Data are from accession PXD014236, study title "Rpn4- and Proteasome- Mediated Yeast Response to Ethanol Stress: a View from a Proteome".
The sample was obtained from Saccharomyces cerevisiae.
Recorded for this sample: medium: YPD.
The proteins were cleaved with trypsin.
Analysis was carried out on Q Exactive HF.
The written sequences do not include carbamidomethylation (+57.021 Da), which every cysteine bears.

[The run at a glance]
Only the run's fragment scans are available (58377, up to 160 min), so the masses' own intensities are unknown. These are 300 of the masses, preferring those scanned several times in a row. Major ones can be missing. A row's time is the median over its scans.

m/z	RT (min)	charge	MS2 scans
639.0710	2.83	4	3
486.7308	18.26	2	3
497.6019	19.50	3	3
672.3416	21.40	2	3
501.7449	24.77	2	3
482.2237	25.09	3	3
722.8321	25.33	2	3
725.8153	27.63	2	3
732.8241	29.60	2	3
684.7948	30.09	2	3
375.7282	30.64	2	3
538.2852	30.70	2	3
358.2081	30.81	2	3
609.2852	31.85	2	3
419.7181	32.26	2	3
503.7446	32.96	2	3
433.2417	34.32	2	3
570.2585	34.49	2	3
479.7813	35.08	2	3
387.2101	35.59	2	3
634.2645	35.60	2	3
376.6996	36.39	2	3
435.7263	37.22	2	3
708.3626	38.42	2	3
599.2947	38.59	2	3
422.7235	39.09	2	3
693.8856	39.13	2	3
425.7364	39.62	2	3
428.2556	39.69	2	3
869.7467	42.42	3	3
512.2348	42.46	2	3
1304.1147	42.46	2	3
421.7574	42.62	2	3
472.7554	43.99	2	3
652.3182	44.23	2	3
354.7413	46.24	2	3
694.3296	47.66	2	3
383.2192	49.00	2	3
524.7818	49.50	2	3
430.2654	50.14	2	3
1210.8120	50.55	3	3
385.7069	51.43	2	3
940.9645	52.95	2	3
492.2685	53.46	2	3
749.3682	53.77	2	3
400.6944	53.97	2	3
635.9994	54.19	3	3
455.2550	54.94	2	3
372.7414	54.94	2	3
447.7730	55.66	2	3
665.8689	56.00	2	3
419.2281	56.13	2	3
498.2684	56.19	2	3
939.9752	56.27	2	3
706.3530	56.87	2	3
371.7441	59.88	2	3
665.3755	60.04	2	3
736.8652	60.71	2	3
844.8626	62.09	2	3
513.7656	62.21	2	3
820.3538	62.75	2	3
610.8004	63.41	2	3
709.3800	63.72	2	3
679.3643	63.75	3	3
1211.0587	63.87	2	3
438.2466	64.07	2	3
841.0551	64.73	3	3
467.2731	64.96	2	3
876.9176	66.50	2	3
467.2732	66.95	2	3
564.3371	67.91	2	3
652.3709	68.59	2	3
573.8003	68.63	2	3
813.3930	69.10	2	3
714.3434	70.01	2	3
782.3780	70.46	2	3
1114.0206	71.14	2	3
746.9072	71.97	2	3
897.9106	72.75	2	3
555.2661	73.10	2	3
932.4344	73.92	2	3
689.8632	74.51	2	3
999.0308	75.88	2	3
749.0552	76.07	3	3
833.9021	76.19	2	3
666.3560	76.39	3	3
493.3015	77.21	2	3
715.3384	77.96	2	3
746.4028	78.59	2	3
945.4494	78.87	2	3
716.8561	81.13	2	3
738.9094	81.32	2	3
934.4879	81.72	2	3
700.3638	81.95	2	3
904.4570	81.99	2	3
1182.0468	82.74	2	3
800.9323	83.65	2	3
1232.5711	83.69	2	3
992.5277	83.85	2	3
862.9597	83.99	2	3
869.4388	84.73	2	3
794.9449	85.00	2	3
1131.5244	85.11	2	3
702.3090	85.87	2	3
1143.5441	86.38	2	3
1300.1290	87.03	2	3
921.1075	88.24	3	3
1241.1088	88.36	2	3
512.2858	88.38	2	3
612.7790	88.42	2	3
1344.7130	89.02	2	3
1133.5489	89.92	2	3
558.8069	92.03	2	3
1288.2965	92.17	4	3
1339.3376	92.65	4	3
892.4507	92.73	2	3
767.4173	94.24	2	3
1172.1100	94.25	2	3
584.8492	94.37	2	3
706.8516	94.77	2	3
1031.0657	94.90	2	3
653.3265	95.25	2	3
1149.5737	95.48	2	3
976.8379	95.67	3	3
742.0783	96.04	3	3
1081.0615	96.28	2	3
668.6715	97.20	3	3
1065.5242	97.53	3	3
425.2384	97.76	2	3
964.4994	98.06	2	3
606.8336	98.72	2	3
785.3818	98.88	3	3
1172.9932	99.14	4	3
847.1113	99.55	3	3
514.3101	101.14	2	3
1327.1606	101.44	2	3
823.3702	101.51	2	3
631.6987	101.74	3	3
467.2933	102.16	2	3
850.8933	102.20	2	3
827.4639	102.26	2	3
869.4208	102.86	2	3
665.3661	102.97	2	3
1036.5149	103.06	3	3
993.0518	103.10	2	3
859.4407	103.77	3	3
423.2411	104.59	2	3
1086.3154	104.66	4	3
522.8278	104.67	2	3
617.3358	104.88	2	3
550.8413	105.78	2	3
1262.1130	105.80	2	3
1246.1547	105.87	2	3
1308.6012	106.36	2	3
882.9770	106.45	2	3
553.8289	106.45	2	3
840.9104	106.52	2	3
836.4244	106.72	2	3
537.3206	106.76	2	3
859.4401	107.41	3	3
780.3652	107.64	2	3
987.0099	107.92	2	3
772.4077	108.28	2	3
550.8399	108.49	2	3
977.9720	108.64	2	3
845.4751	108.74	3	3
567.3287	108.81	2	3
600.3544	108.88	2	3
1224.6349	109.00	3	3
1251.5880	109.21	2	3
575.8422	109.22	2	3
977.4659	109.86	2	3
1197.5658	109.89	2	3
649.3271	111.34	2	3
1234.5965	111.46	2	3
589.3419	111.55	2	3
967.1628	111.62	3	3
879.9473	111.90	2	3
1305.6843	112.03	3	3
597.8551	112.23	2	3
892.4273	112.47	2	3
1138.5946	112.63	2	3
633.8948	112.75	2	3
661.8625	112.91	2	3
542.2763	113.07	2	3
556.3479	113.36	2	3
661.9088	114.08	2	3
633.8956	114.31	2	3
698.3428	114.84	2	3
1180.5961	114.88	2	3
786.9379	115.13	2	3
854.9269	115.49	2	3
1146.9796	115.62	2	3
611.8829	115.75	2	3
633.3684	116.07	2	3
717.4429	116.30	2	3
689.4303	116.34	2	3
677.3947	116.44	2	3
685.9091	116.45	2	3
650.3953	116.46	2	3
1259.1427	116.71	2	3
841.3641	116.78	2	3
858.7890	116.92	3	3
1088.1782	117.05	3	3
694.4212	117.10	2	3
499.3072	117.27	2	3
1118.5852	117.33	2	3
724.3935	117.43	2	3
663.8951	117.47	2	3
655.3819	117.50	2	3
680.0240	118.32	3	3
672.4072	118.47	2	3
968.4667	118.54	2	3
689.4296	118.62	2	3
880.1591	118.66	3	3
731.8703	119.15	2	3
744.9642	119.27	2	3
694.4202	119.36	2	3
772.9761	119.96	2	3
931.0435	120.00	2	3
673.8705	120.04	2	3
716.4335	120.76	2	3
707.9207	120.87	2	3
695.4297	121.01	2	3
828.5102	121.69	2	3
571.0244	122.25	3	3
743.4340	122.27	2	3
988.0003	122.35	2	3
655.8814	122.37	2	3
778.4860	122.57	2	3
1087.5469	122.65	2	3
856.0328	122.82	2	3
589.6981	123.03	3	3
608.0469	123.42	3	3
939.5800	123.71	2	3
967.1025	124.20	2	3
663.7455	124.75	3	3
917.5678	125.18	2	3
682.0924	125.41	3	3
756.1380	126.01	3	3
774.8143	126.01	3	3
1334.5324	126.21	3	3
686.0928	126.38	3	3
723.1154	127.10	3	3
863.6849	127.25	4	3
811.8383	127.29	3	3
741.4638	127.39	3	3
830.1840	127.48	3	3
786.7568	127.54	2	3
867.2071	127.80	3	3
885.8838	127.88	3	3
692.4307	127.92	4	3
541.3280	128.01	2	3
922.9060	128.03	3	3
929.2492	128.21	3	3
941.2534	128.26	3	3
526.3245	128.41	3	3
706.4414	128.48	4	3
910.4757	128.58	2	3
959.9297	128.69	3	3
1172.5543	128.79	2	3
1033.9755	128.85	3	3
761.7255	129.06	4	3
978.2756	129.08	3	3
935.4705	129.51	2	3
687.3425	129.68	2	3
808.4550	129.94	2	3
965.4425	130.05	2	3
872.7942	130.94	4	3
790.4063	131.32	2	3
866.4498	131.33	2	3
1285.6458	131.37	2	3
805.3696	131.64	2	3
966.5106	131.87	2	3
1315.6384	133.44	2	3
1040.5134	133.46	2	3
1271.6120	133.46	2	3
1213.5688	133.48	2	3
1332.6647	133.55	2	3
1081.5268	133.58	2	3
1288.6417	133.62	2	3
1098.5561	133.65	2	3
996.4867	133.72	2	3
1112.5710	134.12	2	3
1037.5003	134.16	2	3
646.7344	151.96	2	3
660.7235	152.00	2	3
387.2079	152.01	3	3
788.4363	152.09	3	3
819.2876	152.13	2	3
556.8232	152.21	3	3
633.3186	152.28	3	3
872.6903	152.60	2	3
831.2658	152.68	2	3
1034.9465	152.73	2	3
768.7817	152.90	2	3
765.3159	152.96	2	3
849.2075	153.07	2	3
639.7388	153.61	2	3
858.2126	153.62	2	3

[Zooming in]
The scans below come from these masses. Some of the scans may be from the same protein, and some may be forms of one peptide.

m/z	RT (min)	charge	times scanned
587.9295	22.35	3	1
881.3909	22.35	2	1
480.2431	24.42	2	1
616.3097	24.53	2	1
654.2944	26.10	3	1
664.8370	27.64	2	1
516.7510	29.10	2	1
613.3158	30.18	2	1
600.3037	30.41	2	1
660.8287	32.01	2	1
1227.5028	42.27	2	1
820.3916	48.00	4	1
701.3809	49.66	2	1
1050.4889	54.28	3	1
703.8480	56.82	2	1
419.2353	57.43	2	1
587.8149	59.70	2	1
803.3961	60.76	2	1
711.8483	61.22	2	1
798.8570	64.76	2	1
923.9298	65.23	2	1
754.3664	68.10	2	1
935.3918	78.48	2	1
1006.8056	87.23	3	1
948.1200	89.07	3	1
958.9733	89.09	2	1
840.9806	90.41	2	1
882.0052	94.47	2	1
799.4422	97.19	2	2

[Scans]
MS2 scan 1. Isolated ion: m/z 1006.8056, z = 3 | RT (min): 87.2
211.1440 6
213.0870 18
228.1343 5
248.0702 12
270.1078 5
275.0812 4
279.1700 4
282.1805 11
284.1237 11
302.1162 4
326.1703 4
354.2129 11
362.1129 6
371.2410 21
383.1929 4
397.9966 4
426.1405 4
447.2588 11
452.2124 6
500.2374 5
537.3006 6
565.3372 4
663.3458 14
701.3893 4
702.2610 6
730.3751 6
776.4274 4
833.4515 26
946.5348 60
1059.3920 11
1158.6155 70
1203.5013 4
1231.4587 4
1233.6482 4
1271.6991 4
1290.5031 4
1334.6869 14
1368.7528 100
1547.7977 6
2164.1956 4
Explained peaks: 211.14 = internal IP, 213.09 = internal PD, 248.07 = b2, 275.08 = internal CGG, 326.17 = internal LPD, 354.21 = y3-NH3, 362.11 = b4, 371.24 = y3, 383.19 = internal PDLG, 447.26 = internal LGIY, 663.35 = y5, 776.43 = y6, 833.45 = y7, 946.53 = y8, 1158.62 = y10, 1231.46 = b11-H2O, 1271.70 = y11, 1368.75 = y12
Best hit: SCGGVFCQEHSSNSIPLPDLGIYEPVR
Confidence: 90%

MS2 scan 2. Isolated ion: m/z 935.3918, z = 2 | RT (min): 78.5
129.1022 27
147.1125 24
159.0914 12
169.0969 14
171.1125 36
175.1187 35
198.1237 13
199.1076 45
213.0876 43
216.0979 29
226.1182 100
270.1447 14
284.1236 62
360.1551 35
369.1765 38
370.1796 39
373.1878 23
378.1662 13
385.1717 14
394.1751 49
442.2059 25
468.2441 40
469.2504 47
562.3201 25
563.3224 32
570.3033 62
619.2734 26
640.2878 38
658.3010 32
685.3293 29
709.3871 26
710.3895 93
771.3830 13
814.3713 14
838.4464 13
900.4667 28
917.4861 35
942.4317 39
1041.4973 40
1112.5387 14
Explained peaks: 129.10 = y1-H2O, 147.11 = y1, 159.09 = Imm-W, 171.11 = a2, 199.11 = b2, 270.14 = b3, 385.17 = b4, 394.18 = y3
Best hit: TPADWIDSDACMICSK
Confidence: 90%

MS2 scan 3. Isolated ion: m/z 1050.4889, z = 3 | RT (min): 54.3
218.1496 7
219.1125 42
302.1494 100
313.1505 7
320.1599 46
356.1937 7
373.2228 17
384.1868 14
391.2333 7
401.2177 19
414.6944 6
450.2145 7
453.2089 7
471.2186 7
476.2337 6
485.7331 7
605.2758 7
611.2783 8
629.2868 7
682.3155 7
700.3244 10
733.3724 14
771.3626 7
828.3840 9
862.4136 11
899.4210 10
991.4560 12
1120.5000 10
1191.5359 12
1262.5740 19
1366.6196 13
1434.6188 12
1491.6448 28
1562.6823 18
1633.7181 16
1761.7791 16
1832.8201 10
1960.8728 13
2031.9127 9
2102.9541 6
Explained peaks: 218.15 = y2, 219.11 = b2, 302.15 = b3-H2O, 313.15 = internal PTGG, 320.16 = b3, 384.19 = internal PTGGA, 401.22 = b4-H2O, 471.22 = internal PTGGAS, 476.23 = y4, 605.28 = y5, 733.37 = y6, 862.41 = y7, 991.46 = y8, 1120.50 = y9, 1191.54 = y10, 1262.57 = y11, 1434.62 = y13, 1491.64 = y14, 1562.68 = y15, 1633.72 = y16, 1761.78 = y18, 1832.82 = y19, 1960.87 = y21, 2031.91 = y22, 2102.95 = y23
Best hit: FATVPTGGASSAAAGAAGAAAGGDAAEEEKEEEAK
Confidence: 99%

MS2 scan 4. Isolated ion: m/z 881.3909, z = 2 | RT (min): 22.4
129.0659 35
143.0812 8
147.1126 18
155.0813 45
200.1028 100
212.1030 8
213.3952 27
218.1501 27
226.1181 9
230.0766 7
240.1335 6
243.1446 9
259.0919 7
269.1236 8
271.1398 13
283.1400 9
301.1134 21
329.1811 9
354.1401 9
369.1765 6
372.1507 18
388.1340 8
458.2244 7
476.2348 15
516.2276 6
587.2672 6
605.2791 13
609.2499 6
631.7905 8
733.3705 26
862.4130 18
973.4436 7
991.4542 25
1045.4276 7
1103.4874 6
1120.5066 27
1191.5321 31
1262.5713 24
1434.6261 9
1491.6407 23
Relative to scan 3, the neutral mass is about 1387.68 Da lighter. The peaks in common include scan 3's y6, y7, y8, y9, y10, y11, y13 and y14.
Explained peaks: 129.07 = b2, 143.08 = internal AA, 147.11 = y1, 200.10 = b3, 218.15 = y2, 230.08 = internal GGD, 243.14 = a4, 259.09 = internal EE, 271.14 = b4, 301.11 = internal AGGD, 329.18 = y3-H2O, 388.13 = internal EEE, 458.22 = y4-H2O, 476.23 = y4, 516.23 = internal EEEK, 587.27 = y5-H2O, 605.28 = y5, 631.79 = y11^2+, 733.37 = y6, 862.41 = y7, 973.44 = y8-H2O, 991.45 = y8, 1120.51 = y9, 1191.53 = y10, 1262.57 = y11, 1434.63 = y13, 1491.64 = y14
Best hit: GAAAGGDAAEEEKEEEAK
Confidence: 99%

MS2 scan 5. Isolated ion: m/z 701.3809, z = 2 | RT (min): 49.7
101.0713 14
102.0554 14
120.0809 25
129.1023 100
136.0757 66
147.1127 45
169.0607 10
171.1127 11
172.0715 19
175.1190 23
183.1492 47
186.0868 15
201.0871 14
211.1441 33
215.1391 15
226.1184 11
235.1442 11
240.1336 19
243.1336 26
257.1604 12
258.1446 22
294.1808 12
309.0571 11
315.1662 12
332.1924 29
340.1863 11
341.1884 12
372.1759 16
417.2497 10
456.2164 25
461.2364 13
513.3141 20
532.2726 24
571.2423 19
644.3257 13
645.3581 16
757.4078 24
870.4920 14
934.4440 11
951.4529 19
Explained peaks: 101.07 = Imm-Q, 102.06 = Imm-E, 129.10 = y1-H2O, 147.11 = y1, 257.16 = y2-H2O, 258.14 = y2-NH3, 315.17 = y3-NH3, 332.19 = y3, 372.18 = internal LEE, 461.24 = y4, 532.27 = y5, 644.33 = b6, 645.36 = y6, 757.41 = b7, 870.49 = b8
Best hit: KGSLEEIIAEGQK
Confidence: 99%

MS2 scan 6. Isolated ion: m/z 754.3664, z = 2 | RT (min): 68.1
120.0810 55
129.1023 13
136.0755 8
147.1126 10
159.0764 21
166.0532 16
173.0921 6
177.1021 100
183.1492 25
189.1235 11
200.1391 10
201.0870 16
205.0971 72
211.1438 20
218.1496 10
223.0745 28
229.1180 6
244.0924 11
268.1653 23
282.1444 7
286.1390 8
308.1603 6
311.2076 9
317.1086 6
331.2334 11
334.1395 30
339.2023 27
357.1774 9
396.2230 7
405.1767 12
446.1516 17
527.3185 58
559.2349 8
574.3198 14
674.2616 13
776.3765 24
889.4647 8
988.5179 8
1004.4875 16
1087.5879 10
Explained peaks: 120.08 = Imm-F, 129.10 = y1-H2O, 147.11 = y1, 173.09 = internal EA-CO, 177.10 = a2, 200.14 = y2-H2O, 201.09 = internal EA, 205.10 = b2, 218.15 = y2, 229.12 = internal DI, 244.09 = internal NE, 286.14 = internal AVD, 317.11 = internal SDN, 331.23 = y3, 334.14 = b3, 357.18 = internal NEL, 405.18 = b4, 446.15 = internal SDNE, 574.32 = y5, 776.38 = y7, 889.46 = y8, 1004.49 = y9
Best hit: GFEAVDISDNELAK
Confidence: 99%

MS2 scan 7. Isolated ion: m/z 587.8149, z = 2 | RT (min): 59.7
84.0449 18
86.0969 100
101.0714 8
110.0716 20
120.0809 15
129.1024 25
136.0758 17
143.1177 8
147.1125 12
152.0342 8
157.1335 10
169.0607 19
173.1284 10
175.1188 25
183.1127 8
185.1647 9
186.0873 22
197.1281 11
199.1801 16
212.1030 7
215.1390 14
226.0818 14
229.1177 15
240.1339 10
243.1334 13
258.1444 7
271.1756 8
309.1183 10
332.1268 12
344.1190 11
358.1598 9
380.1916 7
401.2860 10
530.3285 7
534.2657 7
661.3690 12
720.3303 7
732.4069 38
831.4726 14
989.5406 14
Explained peaks: 84.04 = Imm-E-H2O, 86.10 = Imm-L/I, 101.07 = Imm-Q, 169.06 = b2-NH3, 175.12 = y1, 186.09 = b2, 215.14 = internal EI-CO, 226.08 = b3-NH3, 240.13 = internal GTV-H2O, 243.13 = internal EI, 258.14 = internal GTV, 271.18 = y2-NH3, 332.13 = internal AME, 401.29 = y3, 530.33 = y4, 661.37 = y5, 732.41 = y6, 831.47 = y7, 989.54 = y9
Best hit: GQGTVAMEILR
Confidence: 99%

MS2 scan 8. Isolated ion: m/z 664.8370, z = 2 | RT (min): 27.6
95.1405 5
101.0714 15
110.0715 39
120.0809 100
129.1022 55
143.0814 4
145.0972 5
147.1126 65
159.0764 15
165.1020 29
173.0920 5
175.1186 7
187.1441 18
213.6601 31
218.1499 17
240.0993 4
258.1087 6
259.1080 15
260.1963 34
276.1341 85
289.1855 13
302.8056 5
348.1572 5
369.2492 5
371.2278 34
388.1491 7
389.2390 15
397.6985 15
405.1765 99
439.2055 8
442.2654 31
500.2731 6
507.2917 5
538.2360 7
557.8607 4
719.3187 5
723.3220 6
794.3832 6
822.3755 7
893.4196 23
Explained peaks: 101.07 = Imm-Q, 110.07 = Imm-H, 120.08 = Imm-F, 129.10 = y1-H2O, 147.11 = y1, 159.08 = b2, 218.15 = y2, 289.19 = y3, 500.27 = y10^2+, 507.29 = y5, 538.24 = b6, 723.32 = b8, 822.38 = b9, 893.42 = b10
Best hit: SAGNHAQGVAFAAK
Confidence: 99%

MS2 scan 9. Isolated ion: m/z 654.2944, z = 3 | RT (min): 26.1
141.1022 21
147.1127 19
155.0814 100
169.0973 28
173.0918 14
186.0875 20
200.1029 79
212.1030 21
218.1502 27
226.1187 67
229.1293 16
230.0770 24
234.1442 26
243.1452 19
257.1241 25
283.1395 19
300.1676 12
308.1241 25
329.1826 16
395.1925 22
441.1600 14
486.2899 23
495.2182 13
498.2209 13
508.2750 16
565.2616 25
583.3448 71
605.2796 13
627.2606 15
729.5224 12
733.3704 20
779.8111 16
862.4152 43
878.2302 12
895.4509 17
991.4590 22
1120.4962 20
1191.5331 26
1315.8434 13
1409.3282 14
Relative to scan 4, the neutral mass is about 199.09 Da heavier. Shared peaks include that scan's y1, y2, y5, y6, y7, y8, y9 and y10.
Explained peaks: 147.11 = y1, 186.09 = internal AGG, 200.10 = b3, 218.15 = y2, 229.13 = a4, 230.08 = internal GGD, 257.12 = b4, 329.18 = y3-H2O, 605.28 = y5, 733.37 = y6, 862.42 = y7, 991.46 = y8, 1120.50 = y9, 1191.53 = y10
Best hit: GAAGAAAGGDAAEEEKEEEAK
Confidence: 99%

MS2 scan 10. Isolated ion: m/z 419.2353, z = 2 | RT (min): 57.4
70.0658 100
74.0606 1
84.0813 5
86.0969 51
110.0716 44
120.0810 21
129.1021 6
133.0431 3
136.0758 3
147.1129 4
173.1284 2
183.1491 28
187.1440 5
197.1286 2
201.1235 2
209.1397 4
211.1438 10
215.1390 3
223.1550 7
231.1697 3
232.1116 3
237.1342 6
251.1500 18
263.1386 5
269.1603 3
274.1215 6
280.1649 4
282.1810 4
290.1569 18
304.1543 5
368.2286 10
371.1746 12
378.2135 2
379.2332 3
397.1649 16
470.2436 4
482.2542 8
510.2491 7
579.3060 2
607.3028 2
Explained peaks: no ion series assigned
Best hit: no confident match

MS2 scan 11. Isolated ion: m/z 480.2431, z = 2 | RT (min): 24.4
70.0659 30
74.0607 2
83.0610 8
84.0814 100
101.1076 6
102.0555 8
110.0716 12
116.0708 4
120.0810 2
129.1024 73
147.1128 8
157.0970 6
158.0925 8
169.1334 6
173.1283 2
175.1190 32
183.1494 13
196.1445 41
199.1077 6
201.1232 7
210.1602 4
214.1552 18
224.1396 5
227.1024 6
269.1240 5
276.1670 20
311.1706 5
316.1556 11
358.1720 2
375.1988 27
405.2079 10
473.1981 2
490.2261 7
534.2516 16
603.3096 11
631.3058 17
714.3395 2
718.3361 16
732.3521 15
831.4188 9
Explained peaks: 70.07 = Imm-P, 74.06 = Imm-T, 102.06 = Imm-E, 158.09 = y1-NH3, 175.12 = y1, 214.16 = a2, 224.14 = b2-H2O, 276.17 = y2, 311.17 = b3-H2O, 316.16 = y5^2+, 405.21 = y3, 534.25 = y4, 631.31 = y5, 718.34 = y6, 831.42 = y7
Best hit: QISPEETR
Confidence: 99%

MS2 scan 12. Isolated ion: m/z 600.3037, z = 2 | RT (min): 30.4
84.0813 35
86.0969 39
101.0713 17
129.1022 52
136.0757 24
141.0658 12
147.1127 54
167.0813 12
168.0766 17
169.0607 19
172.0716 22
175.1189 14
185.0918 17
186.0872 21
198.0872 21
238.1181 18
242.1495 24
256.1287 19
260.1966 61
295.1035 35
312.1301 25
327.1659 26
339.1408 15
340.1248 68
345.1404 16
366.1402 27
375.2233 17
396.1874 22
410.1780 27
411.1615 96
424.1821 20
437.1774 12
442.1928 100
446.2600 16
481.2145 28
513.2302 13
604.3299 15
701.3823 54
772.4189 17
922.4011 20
Explained peaks: 84.08 = Imm-K-NH3, 86.10 = Imm-L/I, 101.07 = a1, 129.10 = y1-H2O, 147.11 = y1, 167.08 = internal PS-H2O, 168.08 = b2-H2O, 169.06 = b2-NH3, 172.07 = internal GN, 185.09 = internal PS, 186.09 = b2, 238.12 = internal APS-H2O, 256.13 = internal APS, 260.20 = y2, 327.17 = internal AAPS, 339.14 = b4-H2O, 340.12 = b4-NH3, 345.14 = internal SAAD, 375.22 = y3, 410.18 = b5-H2O, 411.16 = b5-NH3, 442.19 = internal PSAAD, 446.26 = y4, 481.21 = b6-H2O, 604.33 = y6, 701.38 = y7, 772.42 = y8, 922.40 = b11-H2O
Best hit: QGGNAAPSAADIK
Confidence: 99%

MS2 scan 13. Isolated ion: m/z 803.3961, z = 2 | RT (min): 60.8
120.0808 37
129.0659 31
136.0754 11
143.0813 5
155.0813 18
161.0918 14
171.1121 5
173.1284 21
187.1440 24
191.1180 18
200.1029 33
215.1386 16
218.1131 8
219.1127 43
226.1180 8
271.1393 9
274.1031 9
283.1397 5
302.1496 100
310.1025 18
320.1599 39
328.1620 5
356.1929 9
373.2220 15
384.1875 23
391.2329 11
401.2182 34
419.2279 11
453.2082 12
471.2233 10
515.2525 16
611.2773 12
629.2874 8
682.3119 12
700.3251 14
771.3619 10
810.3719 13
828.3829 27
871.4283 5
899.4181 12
Against scan 3, the neutral mass is about 1543.67 Da lighter. Shared peaks include scan 3's b2 and b3. Shifted by that mass: that scan's y18 to 218.11 (y3 here).
Explained peaks: 120.08 = Imm-F, 129.07 = internal GA, 143.08 = y2-H2O, 161.09 = y2, 191.12 = a2, 200.10 = y3-H2O, 218.11 = y3, 219.11 = b2, 271.14 = y4-H2O, 302.15 = b3-H2O, 320.16 = b3, 384.19 = internal PTGGA, 391.23 = a4, 401.22 = b4-H2O, 419.23 = b4, 871.43 = b10-H2O
Best hit: FATVPTGGASSAAAGAAGAA
Confidence: 90%

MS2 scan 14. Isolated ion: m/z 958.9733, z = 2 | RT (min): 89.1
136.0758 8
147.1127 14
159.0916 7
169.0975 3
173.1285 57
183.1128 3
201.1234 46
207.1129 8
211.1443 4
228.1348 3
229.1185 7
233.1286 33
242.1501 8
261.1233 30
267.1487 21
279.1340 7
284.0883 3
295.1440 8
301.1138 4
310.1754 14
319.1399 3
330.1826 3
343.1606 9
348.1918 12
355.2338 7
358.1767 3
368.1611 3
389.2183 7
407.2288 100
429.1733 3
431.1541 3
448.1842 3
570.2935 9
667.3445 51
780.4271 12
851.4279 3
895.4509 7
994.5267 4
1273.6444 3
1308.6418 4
Explained peaks: 136.08 = Imm-Y, 147.11 = y1, 173.13 = a2, 183.11 = b2-H2O, 201.12 = b2, 211.14 = internal IP, 228.13 = internal QV, 229.12 = internal DI, 233.13 = internal PY-CO, 261.12 = internal PY, 267.15 = internal FF-CO, 295.14 = internal FF, 301.11 = internal NGE, 310.18 = y2, 319.14 = internal FNG, 330.18 = b3-H2O, 343.16 = internal QVD, 348.19 = b3, 358.18 = internal PYP, 389.22 = y3-H2O, 407.23 = y3, 429.17 = internal NGEQ, 448.18 = internal FNGE, 570.29 = y4, 667.34 = y5, 780.43 = y6, 895.45 = y7, 994.53 = y8, 1308.64 = y11
Best hit: TVFFNGEQVDIPYPYK
Confidence: 99%

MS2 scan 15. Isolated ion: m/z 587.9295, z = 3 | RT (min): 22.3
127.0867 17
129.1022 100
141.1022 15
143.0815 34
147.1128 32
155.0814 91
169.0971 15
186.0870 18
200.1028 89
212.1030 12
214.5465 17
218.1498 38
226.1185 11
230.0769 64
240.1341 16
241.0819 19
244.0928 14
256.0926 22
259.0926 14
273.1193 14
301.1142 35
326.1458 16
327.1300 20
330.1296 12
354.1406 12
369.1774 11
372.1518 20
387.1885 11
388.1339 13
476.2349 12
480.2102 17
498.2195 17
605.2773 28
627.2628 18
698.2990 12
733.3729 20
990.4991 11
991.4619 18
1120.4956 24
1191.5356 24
The same neutral mass as scan 4, at another charge and at about the same time. The peaks in common include scan 4's y1, y2, y4, y5, y6, y8, y9 and y10.
Explained peaks: 129.10 = y1-H2O, 147.11 = y1, 186.09 = internal AGG, 200.10 = b3, 218.15 = y2, 230.08 = internal GGD, 244.09 = internal GDA, 301.11 = internal AGGD, 330.13 = internal AEE, 369.18 = internal EEK-H2O, 387.19 = internal EEK, 388.13 = internal EEE, 476.23 = y4, 605.28 = y5, 733.37 = y6, 991.46 = y8, 1120.50 = y9, 1191.54 = y10
Best hit: GAAAGGDAAEEEKEEEAK
Confidence: 99%

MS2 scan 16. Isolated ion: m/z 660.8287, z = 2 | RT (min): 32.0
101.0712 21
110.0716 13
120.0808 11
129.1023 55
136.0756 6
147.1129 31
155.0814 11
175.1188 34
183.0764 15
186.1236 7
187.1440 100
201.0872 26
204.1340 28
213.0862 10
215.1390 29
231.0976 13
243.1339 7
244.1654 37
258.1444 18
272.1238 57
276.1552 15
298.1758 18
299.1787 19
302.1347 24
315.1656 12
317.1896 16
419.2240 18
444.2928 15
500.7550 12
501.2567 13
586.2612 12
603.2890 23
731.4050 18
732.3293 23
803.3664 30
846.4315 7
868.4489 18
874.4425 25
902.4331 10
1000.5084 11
Explained peaks: 101.07 = Imm-Q, 120.08 = Imm-F, 129.10 = y1-H2O, 147.11 = y1, 186.12 = y2-H2O, 204.13 = y2, 258.14 = internal AVS, 315.17 = y3-NH3, 419.22 = y4, 586.26 = b5-NH3, 603.29 = b5, 732.33 = b6, 803.37 = b7, 874.44 = a8, 902.43 = b8
Best hit: RPSFDEAVSQGK
Confidence: 99%

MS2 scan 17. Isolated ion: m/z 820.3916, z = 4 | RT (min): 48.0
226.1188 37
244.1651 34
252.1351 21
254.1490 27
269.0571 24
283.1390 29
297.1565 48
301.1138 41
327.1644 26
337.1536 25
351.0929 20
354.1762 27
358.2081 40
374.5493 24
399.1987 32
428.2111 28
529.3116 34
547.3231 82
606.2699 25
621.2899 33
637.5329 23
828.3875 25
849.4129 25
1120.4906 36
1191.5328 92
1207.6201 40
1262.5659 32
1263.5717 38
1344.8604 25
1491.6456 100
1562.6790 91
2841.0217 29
Explained peaks: 301.11 = internal AGGD, 529.31 = b5-H2O, 547.32 = b5, 1120.49 = y9, 1191.53 = y10, 1262.57 = y11, 1263.57 = y11 isotope, 1491.65 = y14, 1562.68 = y15
Best hit: KFATVPTGGASSAAAGAAGAAAGGDAAEEEKEEEAK selected as M+1
Confidence: 60%

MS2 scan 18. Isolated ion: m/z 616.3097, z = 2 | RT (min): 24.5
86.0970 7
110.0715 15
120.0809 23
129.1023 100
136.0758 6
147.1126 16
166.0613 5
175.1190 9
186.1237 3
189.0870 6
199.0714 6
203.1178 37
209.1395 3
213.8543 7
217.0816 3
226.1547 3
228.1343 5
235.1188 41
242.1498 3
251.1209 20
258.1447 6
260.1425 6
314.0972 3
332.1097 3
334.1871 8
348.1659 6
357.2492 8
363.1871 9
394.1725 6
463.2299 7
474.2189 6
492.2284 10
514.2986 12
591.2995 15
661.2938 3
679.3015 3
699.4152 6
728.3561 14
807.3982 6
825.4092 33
Explained peaks: no ion series assigned
Best hit: not identified

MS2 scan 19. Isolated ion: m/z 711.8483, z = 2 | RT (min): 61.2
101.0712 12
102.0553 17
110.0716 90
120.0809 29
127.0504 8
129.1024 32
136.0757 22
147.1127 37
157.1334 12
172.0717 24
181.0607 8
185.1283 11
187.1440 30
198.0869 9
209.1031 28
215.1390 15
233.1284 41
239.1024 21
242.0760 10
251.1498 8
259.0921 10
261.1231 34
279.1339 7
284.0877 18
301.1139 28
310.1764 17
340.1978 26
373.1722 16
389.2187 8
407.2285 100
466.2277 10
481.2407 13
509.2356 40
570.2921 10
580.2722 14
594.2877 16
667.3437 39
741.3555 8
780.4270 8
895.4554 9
Relative to scan 14, the neutral mass is about 494.25 Da lighter. The peaks in common include scan 14's y1, y2, y3, y4, y5, y6 and y7.
Explained peaks: 101.07 = Imm-Q, 102.06 = Imm-E, 129.10 = y1-H2O, 136.08 = Imm-Y, 147.11 = y1, 172.07 = b2, 284.09 = b3-NH3, 301.11 = b3, 310.18 = y2, 389.22 = y3-H2O, 407.23 = y3, 570.29 = y4, 667.34 = y5, 780.43 = y6, 895.46 = y7
Best hit: NGEQVDIPYPYK
Confidence: 99%

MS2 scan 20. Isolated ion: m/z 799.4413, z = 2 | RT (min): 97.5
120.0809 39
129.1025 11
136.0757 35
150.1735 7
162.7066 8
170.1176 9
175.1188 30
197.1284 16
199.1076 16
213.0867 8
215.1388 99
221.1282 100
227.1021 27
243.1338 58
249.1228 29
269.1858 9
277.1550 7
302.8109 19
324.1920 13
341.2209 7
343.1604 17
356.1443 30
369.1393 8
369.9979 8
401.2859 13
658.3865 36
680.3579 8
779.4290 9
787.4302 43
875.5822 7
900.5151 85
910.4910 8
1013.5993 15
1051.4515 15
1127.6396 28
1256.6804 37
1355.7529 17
Explained peaks: 175.12 = y1, 215.14 = a2, 243.13 = b2, 324.19 = b3-H2O, 341.22 = internal NLL, 343.16 = internal VEN, 401.29 = y3, 658.39 = y5, 680.36 = b6-H2O, 787.43 = y6, 900.52 = y7, 1013.60 = y8, 1127.64 = y9, 1256.68 = y10, 1355.75 = y11
Best hit: EIVENLLEQEILR
Confidence: 99%

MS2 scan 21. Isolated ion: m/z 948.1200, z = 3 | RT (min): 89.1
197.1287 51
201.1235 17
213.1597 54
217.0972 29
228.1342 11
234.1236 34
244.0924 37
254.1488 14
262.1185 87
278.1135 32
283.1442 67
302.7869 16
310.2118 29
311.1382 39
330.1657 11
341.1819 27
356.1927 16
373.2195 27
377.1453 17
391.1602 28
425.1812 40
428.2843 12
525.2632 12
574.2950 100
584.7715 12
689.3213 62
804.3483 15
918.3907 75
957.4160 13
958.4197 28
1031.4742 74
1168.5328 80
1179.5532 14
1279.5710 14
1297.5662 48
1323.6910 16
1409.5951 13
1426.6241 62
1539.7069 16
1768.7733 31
Explained peaks: 213.16 = b2, 228.13 = internal NI, 234.12 = internal FN-CO, 244.09 = internal NE, 262.12 = internal FN, 330.17 = internal TLD, 356.19 = y3-NH3, 373.22 = y3, 391.16 = internal FNE, 574.30 = y5, 584.77 = y10^2+, 689.32 = y6, 804.35 = y7, 918.39 = y8, 1031.47 = y9, 1168.53 = y10, 1279.57 = y11-H2O, 1297.57 = y11, 1409.60 = y12-NH3, 1426.62 = y12, 1539.71 = y13, 1768.77 = y15
Best hit: LVFNESGITLDNIEEHLNDDSNPTR
Confidence: 99%

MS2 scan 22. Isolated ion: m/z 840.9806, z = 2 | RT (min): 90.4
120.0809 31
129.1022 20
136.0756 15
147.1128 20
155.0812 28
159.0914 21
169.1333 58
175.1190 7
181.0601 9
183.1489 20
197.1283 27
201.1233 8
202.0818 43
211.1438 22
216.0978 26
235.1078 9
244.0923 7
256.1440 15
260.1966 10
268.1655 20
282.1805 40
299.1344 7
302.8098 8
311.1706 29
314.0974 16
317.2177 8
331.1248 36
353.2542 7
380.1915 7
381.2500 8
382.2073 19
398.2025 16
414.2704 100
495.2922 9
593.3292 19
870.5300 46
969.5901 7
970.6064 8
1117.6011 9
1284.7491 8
Explained peaks: 129.10 = y1-H2O, 147.11 = y1, 202.08 = b2, 260.20 = y2, 299.13 = b3, 380.19 = b4-H2O, 398.20 = b4, 870.53 = y8, 969.59 = y9
Best hit: SNPVNSLVPIAVETLK
Confidence: 90%

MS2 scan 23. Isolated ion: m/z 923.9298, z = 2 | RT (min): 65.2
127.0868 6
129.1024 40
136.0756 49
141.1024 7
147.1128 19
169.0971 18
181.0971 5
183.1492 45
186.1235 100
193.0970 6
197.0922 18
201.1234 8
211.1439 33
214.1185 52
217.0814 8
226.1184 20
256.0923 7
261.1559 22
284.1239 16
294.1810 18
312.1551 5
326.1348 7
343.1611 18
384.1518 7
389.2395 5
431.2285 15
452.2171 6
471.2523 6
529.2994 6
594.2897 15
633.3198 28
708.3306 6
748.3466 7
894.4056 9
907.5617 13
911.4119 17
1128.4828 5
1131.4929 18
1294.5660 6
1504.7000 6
Explained peaks: 129.10 = y1-H2O, 136.08 = Imm-Y, 147.11 = y1, 183.15 = internal PL-CO, 186.12 = a2, 197.09 = b2-NH3, 211.14 = internal PL, 214.12 = b2, 217.08 = internal SE, 261.16 = y2, 326.13 = b3-NH3, 343.16 = b3, 431.23 = internal PLYG, 471.25 = y4-H2O, 594.29 = internal PLYGY, 633.32 = y6, 748.35 = y7, 911.41 = y8, 1131.49 = y10, 1294.57 = y11, 1504.70 = y13
Best hit: NVEPLYGYYDGSEVNK
Confidence: 99%

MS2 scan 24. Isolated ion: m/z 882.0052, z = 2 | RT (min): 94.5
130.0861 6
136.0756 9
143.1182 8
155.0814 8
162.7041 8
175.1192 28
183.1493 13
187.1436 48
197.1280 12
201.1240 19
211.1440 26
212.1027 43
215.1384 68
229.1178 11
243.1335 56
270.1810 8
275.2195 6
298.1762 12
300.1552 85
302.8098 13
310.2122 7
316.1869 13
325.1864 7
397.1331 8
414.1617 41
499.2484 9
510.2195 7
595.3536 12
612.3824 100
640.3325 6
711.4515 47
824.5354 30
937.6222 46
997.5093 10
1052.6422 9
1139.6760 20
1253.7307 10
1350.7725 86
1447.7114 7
Explained peaks: 175.12 = y1, 183.15 = internal LP-CO, 197.13 = internal VP, 201.12 = internal DL-CO, 211.14 = internal LP, 212.10 = internal PN, 215.14 = a2, 229.12 = internal DL, 243.13 = b2, 300.16 = b3, 310.21 = internal IVP, 325.19 = internal LPN, 414.16 = internal PNSD, 595.35 = y5-NH3, 612.38 = y5, 640.33 = internal PNSDLI, 711.45 = y6, 824.54 = y7, 937.62 = y8, 1052.64 = y9, 1139.68 = y10, 1253.73 = y11, 1350.77 = y12
Best hit: LEGLPNSDLIVPLVQR
Confidence: 99%

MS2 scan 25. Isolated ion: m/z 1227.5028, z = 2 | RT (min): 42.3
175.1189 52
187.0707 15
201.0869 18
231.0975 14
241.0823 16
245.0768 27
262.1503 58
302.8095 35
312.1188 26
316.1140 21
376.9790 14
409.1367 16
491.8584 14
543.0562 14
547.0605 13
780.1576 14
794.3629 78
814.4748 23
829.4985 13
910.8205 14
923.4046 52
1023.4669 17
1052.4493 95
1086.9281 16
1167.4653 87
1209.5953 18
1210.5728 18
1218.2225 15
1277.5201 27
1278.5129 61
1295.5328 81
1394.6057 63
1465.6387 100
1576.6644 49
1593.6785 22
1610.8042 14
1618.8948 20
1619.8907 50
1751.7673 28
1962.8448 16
Explained peaks: 175.12 = y1, 187.07 = internal EG, 201.09 = internal EA, 231.10 = a2, 241.08 = b2-H2O, 245.08 = internal ED, 262.15 = y2, 312.12 = b3-H2O, 316.11 = internal AED, 794.36 = y7, 923.40 = y8, 1052.45 = y9, 1167.47 = y10, 1277.52 = y11-H2O, 1278.51 = y11-NH3, 1295.53 = y11, 1394.61 = y12, 1465.64 = y13, 1576.66 = y14-NH3, 1751.77 = y16
Best hit: EEAEDEGTQAVQDEESSTQESR
Confidence: 99%

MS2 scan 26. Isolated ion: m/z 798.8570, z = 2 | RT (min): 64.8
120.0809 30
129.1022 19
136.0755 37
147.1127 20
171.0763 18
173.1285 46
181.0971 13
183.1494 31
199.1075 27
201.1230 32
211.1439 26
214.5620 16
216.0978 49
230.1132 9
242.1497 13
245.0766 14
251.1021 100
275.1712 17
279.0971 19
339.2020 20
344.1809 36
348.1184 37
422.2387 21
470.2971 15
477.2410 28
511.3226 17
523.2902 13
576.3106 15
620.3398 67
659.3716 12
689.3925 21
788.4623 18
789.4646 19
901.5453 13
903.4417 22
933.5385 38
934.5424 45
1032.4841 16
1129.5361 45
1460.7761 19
Explained peaks: 136.08 = Imm-Y, 251.10 = a2, 279.10 = b2, 348.12 = b3-H2O, 659.37 = y5, 903.44 = y7, 1032.48 = y8, 1129.54 = y9
Best hit: DYSTPEDEEELIR selected as M+1
Confidence: 90%

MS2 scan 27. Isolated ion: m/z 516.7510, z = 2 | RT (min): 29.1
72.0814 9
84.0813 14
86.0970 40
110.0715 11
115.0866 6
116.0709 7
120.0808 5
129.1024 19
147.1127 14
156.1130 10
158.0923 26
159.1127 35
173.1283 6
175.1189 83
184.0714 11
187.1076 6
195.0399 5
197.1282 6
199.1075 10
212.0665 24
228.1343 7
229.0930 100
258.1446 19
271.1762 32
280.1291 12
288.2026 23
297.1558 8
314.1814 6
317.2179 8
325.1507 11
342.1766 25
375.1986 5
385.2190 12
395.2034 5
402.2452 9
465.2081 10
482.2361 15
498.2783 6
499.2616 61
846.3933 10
Explained peaks: no ion series assigned
Best hit: unknown

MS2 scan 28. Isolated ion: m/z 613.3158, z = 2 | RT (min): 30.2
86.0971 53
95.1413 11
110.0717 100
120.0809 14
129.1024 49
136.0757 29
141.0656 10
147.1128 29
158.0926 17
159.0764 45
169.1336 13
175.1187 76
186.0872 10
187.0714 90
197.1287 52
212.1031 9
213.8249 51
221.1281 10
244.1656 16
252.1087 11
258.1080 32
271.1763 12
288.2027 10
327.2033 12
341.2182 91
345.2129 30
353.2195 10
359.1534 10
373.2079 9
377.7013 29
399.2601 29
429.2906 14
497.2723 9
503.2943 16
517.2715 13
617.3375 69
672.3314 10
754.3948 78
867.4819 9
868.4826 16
Explained peaks: 86.10 = Imm-L/I, 110.07 = Imm-H, 158.09 = y1-NH3, 159.08 = a2, 175.12 = y1, 187.07 = b2, 252.11 = internal HN, 258.11 = b3, 359.15 = b4, 377.70 = y6^2+, 503.29 = y4, 617.34 = y5, 754.39 = y6, 867.48 = y7
Best hit: DAATLHNSLQR
Confidence: 98%

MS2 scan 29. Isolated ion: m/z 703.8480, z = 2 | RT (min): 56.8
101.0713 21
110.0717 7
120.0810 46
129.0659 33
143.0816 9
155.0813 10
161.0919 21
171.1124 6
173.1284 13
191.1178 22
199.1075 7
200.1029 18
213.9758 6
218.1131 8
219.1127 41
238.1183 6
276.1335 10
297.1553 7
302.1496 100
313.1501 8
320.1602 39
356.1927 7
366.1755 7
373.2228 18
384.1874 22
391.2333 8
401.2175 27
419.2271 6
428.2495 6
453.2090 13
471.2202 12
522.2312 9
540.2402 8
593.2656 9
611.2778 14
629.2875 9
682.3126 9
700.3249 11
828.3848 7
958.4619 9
Compared with scan 13, the neutral mass is about 199.10 Da lighter. Recurring here: scan 13's b2, b3, b4, y2 and y3.
Explained peaks: 101.07 = internal GA-CO, 120.08 = Imm-F, 129.07 = internal GA, 143.08 = y2-H2O, 161.09 = y2, 171.11 = internal PT-CO, 191.12 = a2, 199.11 = internal PT, 200.10 = y3-H2O, 218.11 = y3, 219.11 = b2, 302.15 = b3-H2O, 313.15 = internal PTGG, 320.16 = b3, 384.19 = internal PTGGA, 391.23 = a4, 401.22 = b4-H2O, 419.23 = b4, 471.22 = internal PTGGAS, 958.46 = b11-H2O
Best hit: FATVPTGGASSAAAGAA
Confidence: 90%

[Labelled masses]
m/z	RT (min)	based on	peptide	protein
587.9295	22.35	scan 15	GAAAGGDAAEEEKEEEAK	RPP2B
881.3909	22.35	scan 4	GAAAGGDAAEEEKEEEAK	RPP2B
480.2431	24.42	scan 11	QISPEETR	ERG1
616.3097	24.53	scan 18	unlabelled	-
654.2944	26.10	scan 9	GAAGAAAGGDAAEEEKEEEAK	RPP2B
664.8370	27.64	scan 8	SAGNHAQGVAFAAK	ILV1
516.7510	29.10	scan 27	unlabelled	-
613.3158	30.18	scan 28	DAATLHNSLQR	ILV1
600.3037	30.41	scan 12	QGGNAAPSAADIK	RPP2B
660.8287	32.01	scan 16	RPSFDEAVSQGK	ERG1
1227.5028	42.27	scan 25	EEAEDEGTQAVQDEESSTQESR	VPS27
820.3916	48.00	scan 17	KFATVPTGGASSAAAGAAGAAAGGDAAEEEKEEEAK selected as M+1 (uncertain)	RPP2B, if the peptide is right
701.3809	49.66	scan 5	KGSLEEIIAEGQK	RPP2B
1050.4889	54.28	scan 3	FATVPTGGASSAAAGAAGAAAGGDAAEEEKEEEAK	RPP2B
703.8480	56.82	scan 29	FATVPTGGASSAAAGAA	RPP2B
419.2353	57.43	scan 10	unlabelled	-
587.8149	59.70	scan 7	GQGTVAMEILR	ILV1
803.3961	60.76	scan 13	FATVPTGGASSAAAGAAGAA	RPP2B
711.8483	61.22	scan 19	NGEQVDIPYPYK	ERG1
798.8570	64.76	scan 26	DYSTPEDEEELIR selected as M+1	VPS27
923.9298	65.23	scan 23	NVEPLYGYYDGSEVNK	TAF6
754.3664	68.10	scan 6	GFEAVDISDNELAK	ILV1
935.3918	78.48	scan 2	TPADWIDSDACMICSK	VPS27
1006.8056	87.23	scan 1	SCGGVFCQEHSSNSIPLPDLGIYEPVR	VPS27
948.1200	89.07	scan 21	LVFNESGITLDNIEEHLNDDSNPTR	TAF6
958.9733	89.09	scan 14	TVFFNGEQVDIPYPYK	ERG1
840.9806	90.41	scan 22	SNPVNSLVPIAVETLK	MDH3
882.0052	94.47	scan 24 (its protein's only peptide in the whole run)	LEGLPNSDLIVPLVQR	RNH1 (rests on one peptide)
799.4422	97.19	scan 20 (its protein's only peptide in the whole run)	EIVENLLEQEILR	MRC1 (rests on one peptide)

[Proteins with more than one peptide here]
- Scans 1, 2, 25 and 26: 4 peptides of Vacuolar protein sorting-associated protein 27 (VPS27, P40343). These scans cover residues 166-181, 194-220, 252-264 and 532-553 of its 622 residues.
- Scans 3, 4, 5, 9, 12, 13, 15 and 29: 7 peptides of Large ribosomal subunit protein P2B (RPP2B, P02400). These scans cover residues 12-24, 49-61 and 63-97 of its 110 residues. Scan 17 may belong here too.
- Scans 6, 7, 8 and 28: 4 peptides of Threonine dehydratase, mitochondrial (ILV1, P00927). These scans cover residues 133-146, 212-222, 266-276 and 465-478 of its 576 residues.
- Scans 11, 14, 16 and 19: 4 peptides of Squalene epoxidase ERG1 (ERG1, P32476). These scans cover residues 91-106, 262-269 and 300-311 of its 496 residues.
- Scans 21 and 23: 2 peptides of SAGA complex/transcription factor TFIID complex subunit TAF6 (TAF6, P53040). These scans cover residues 77-92 and 418-442 of its 516 residues.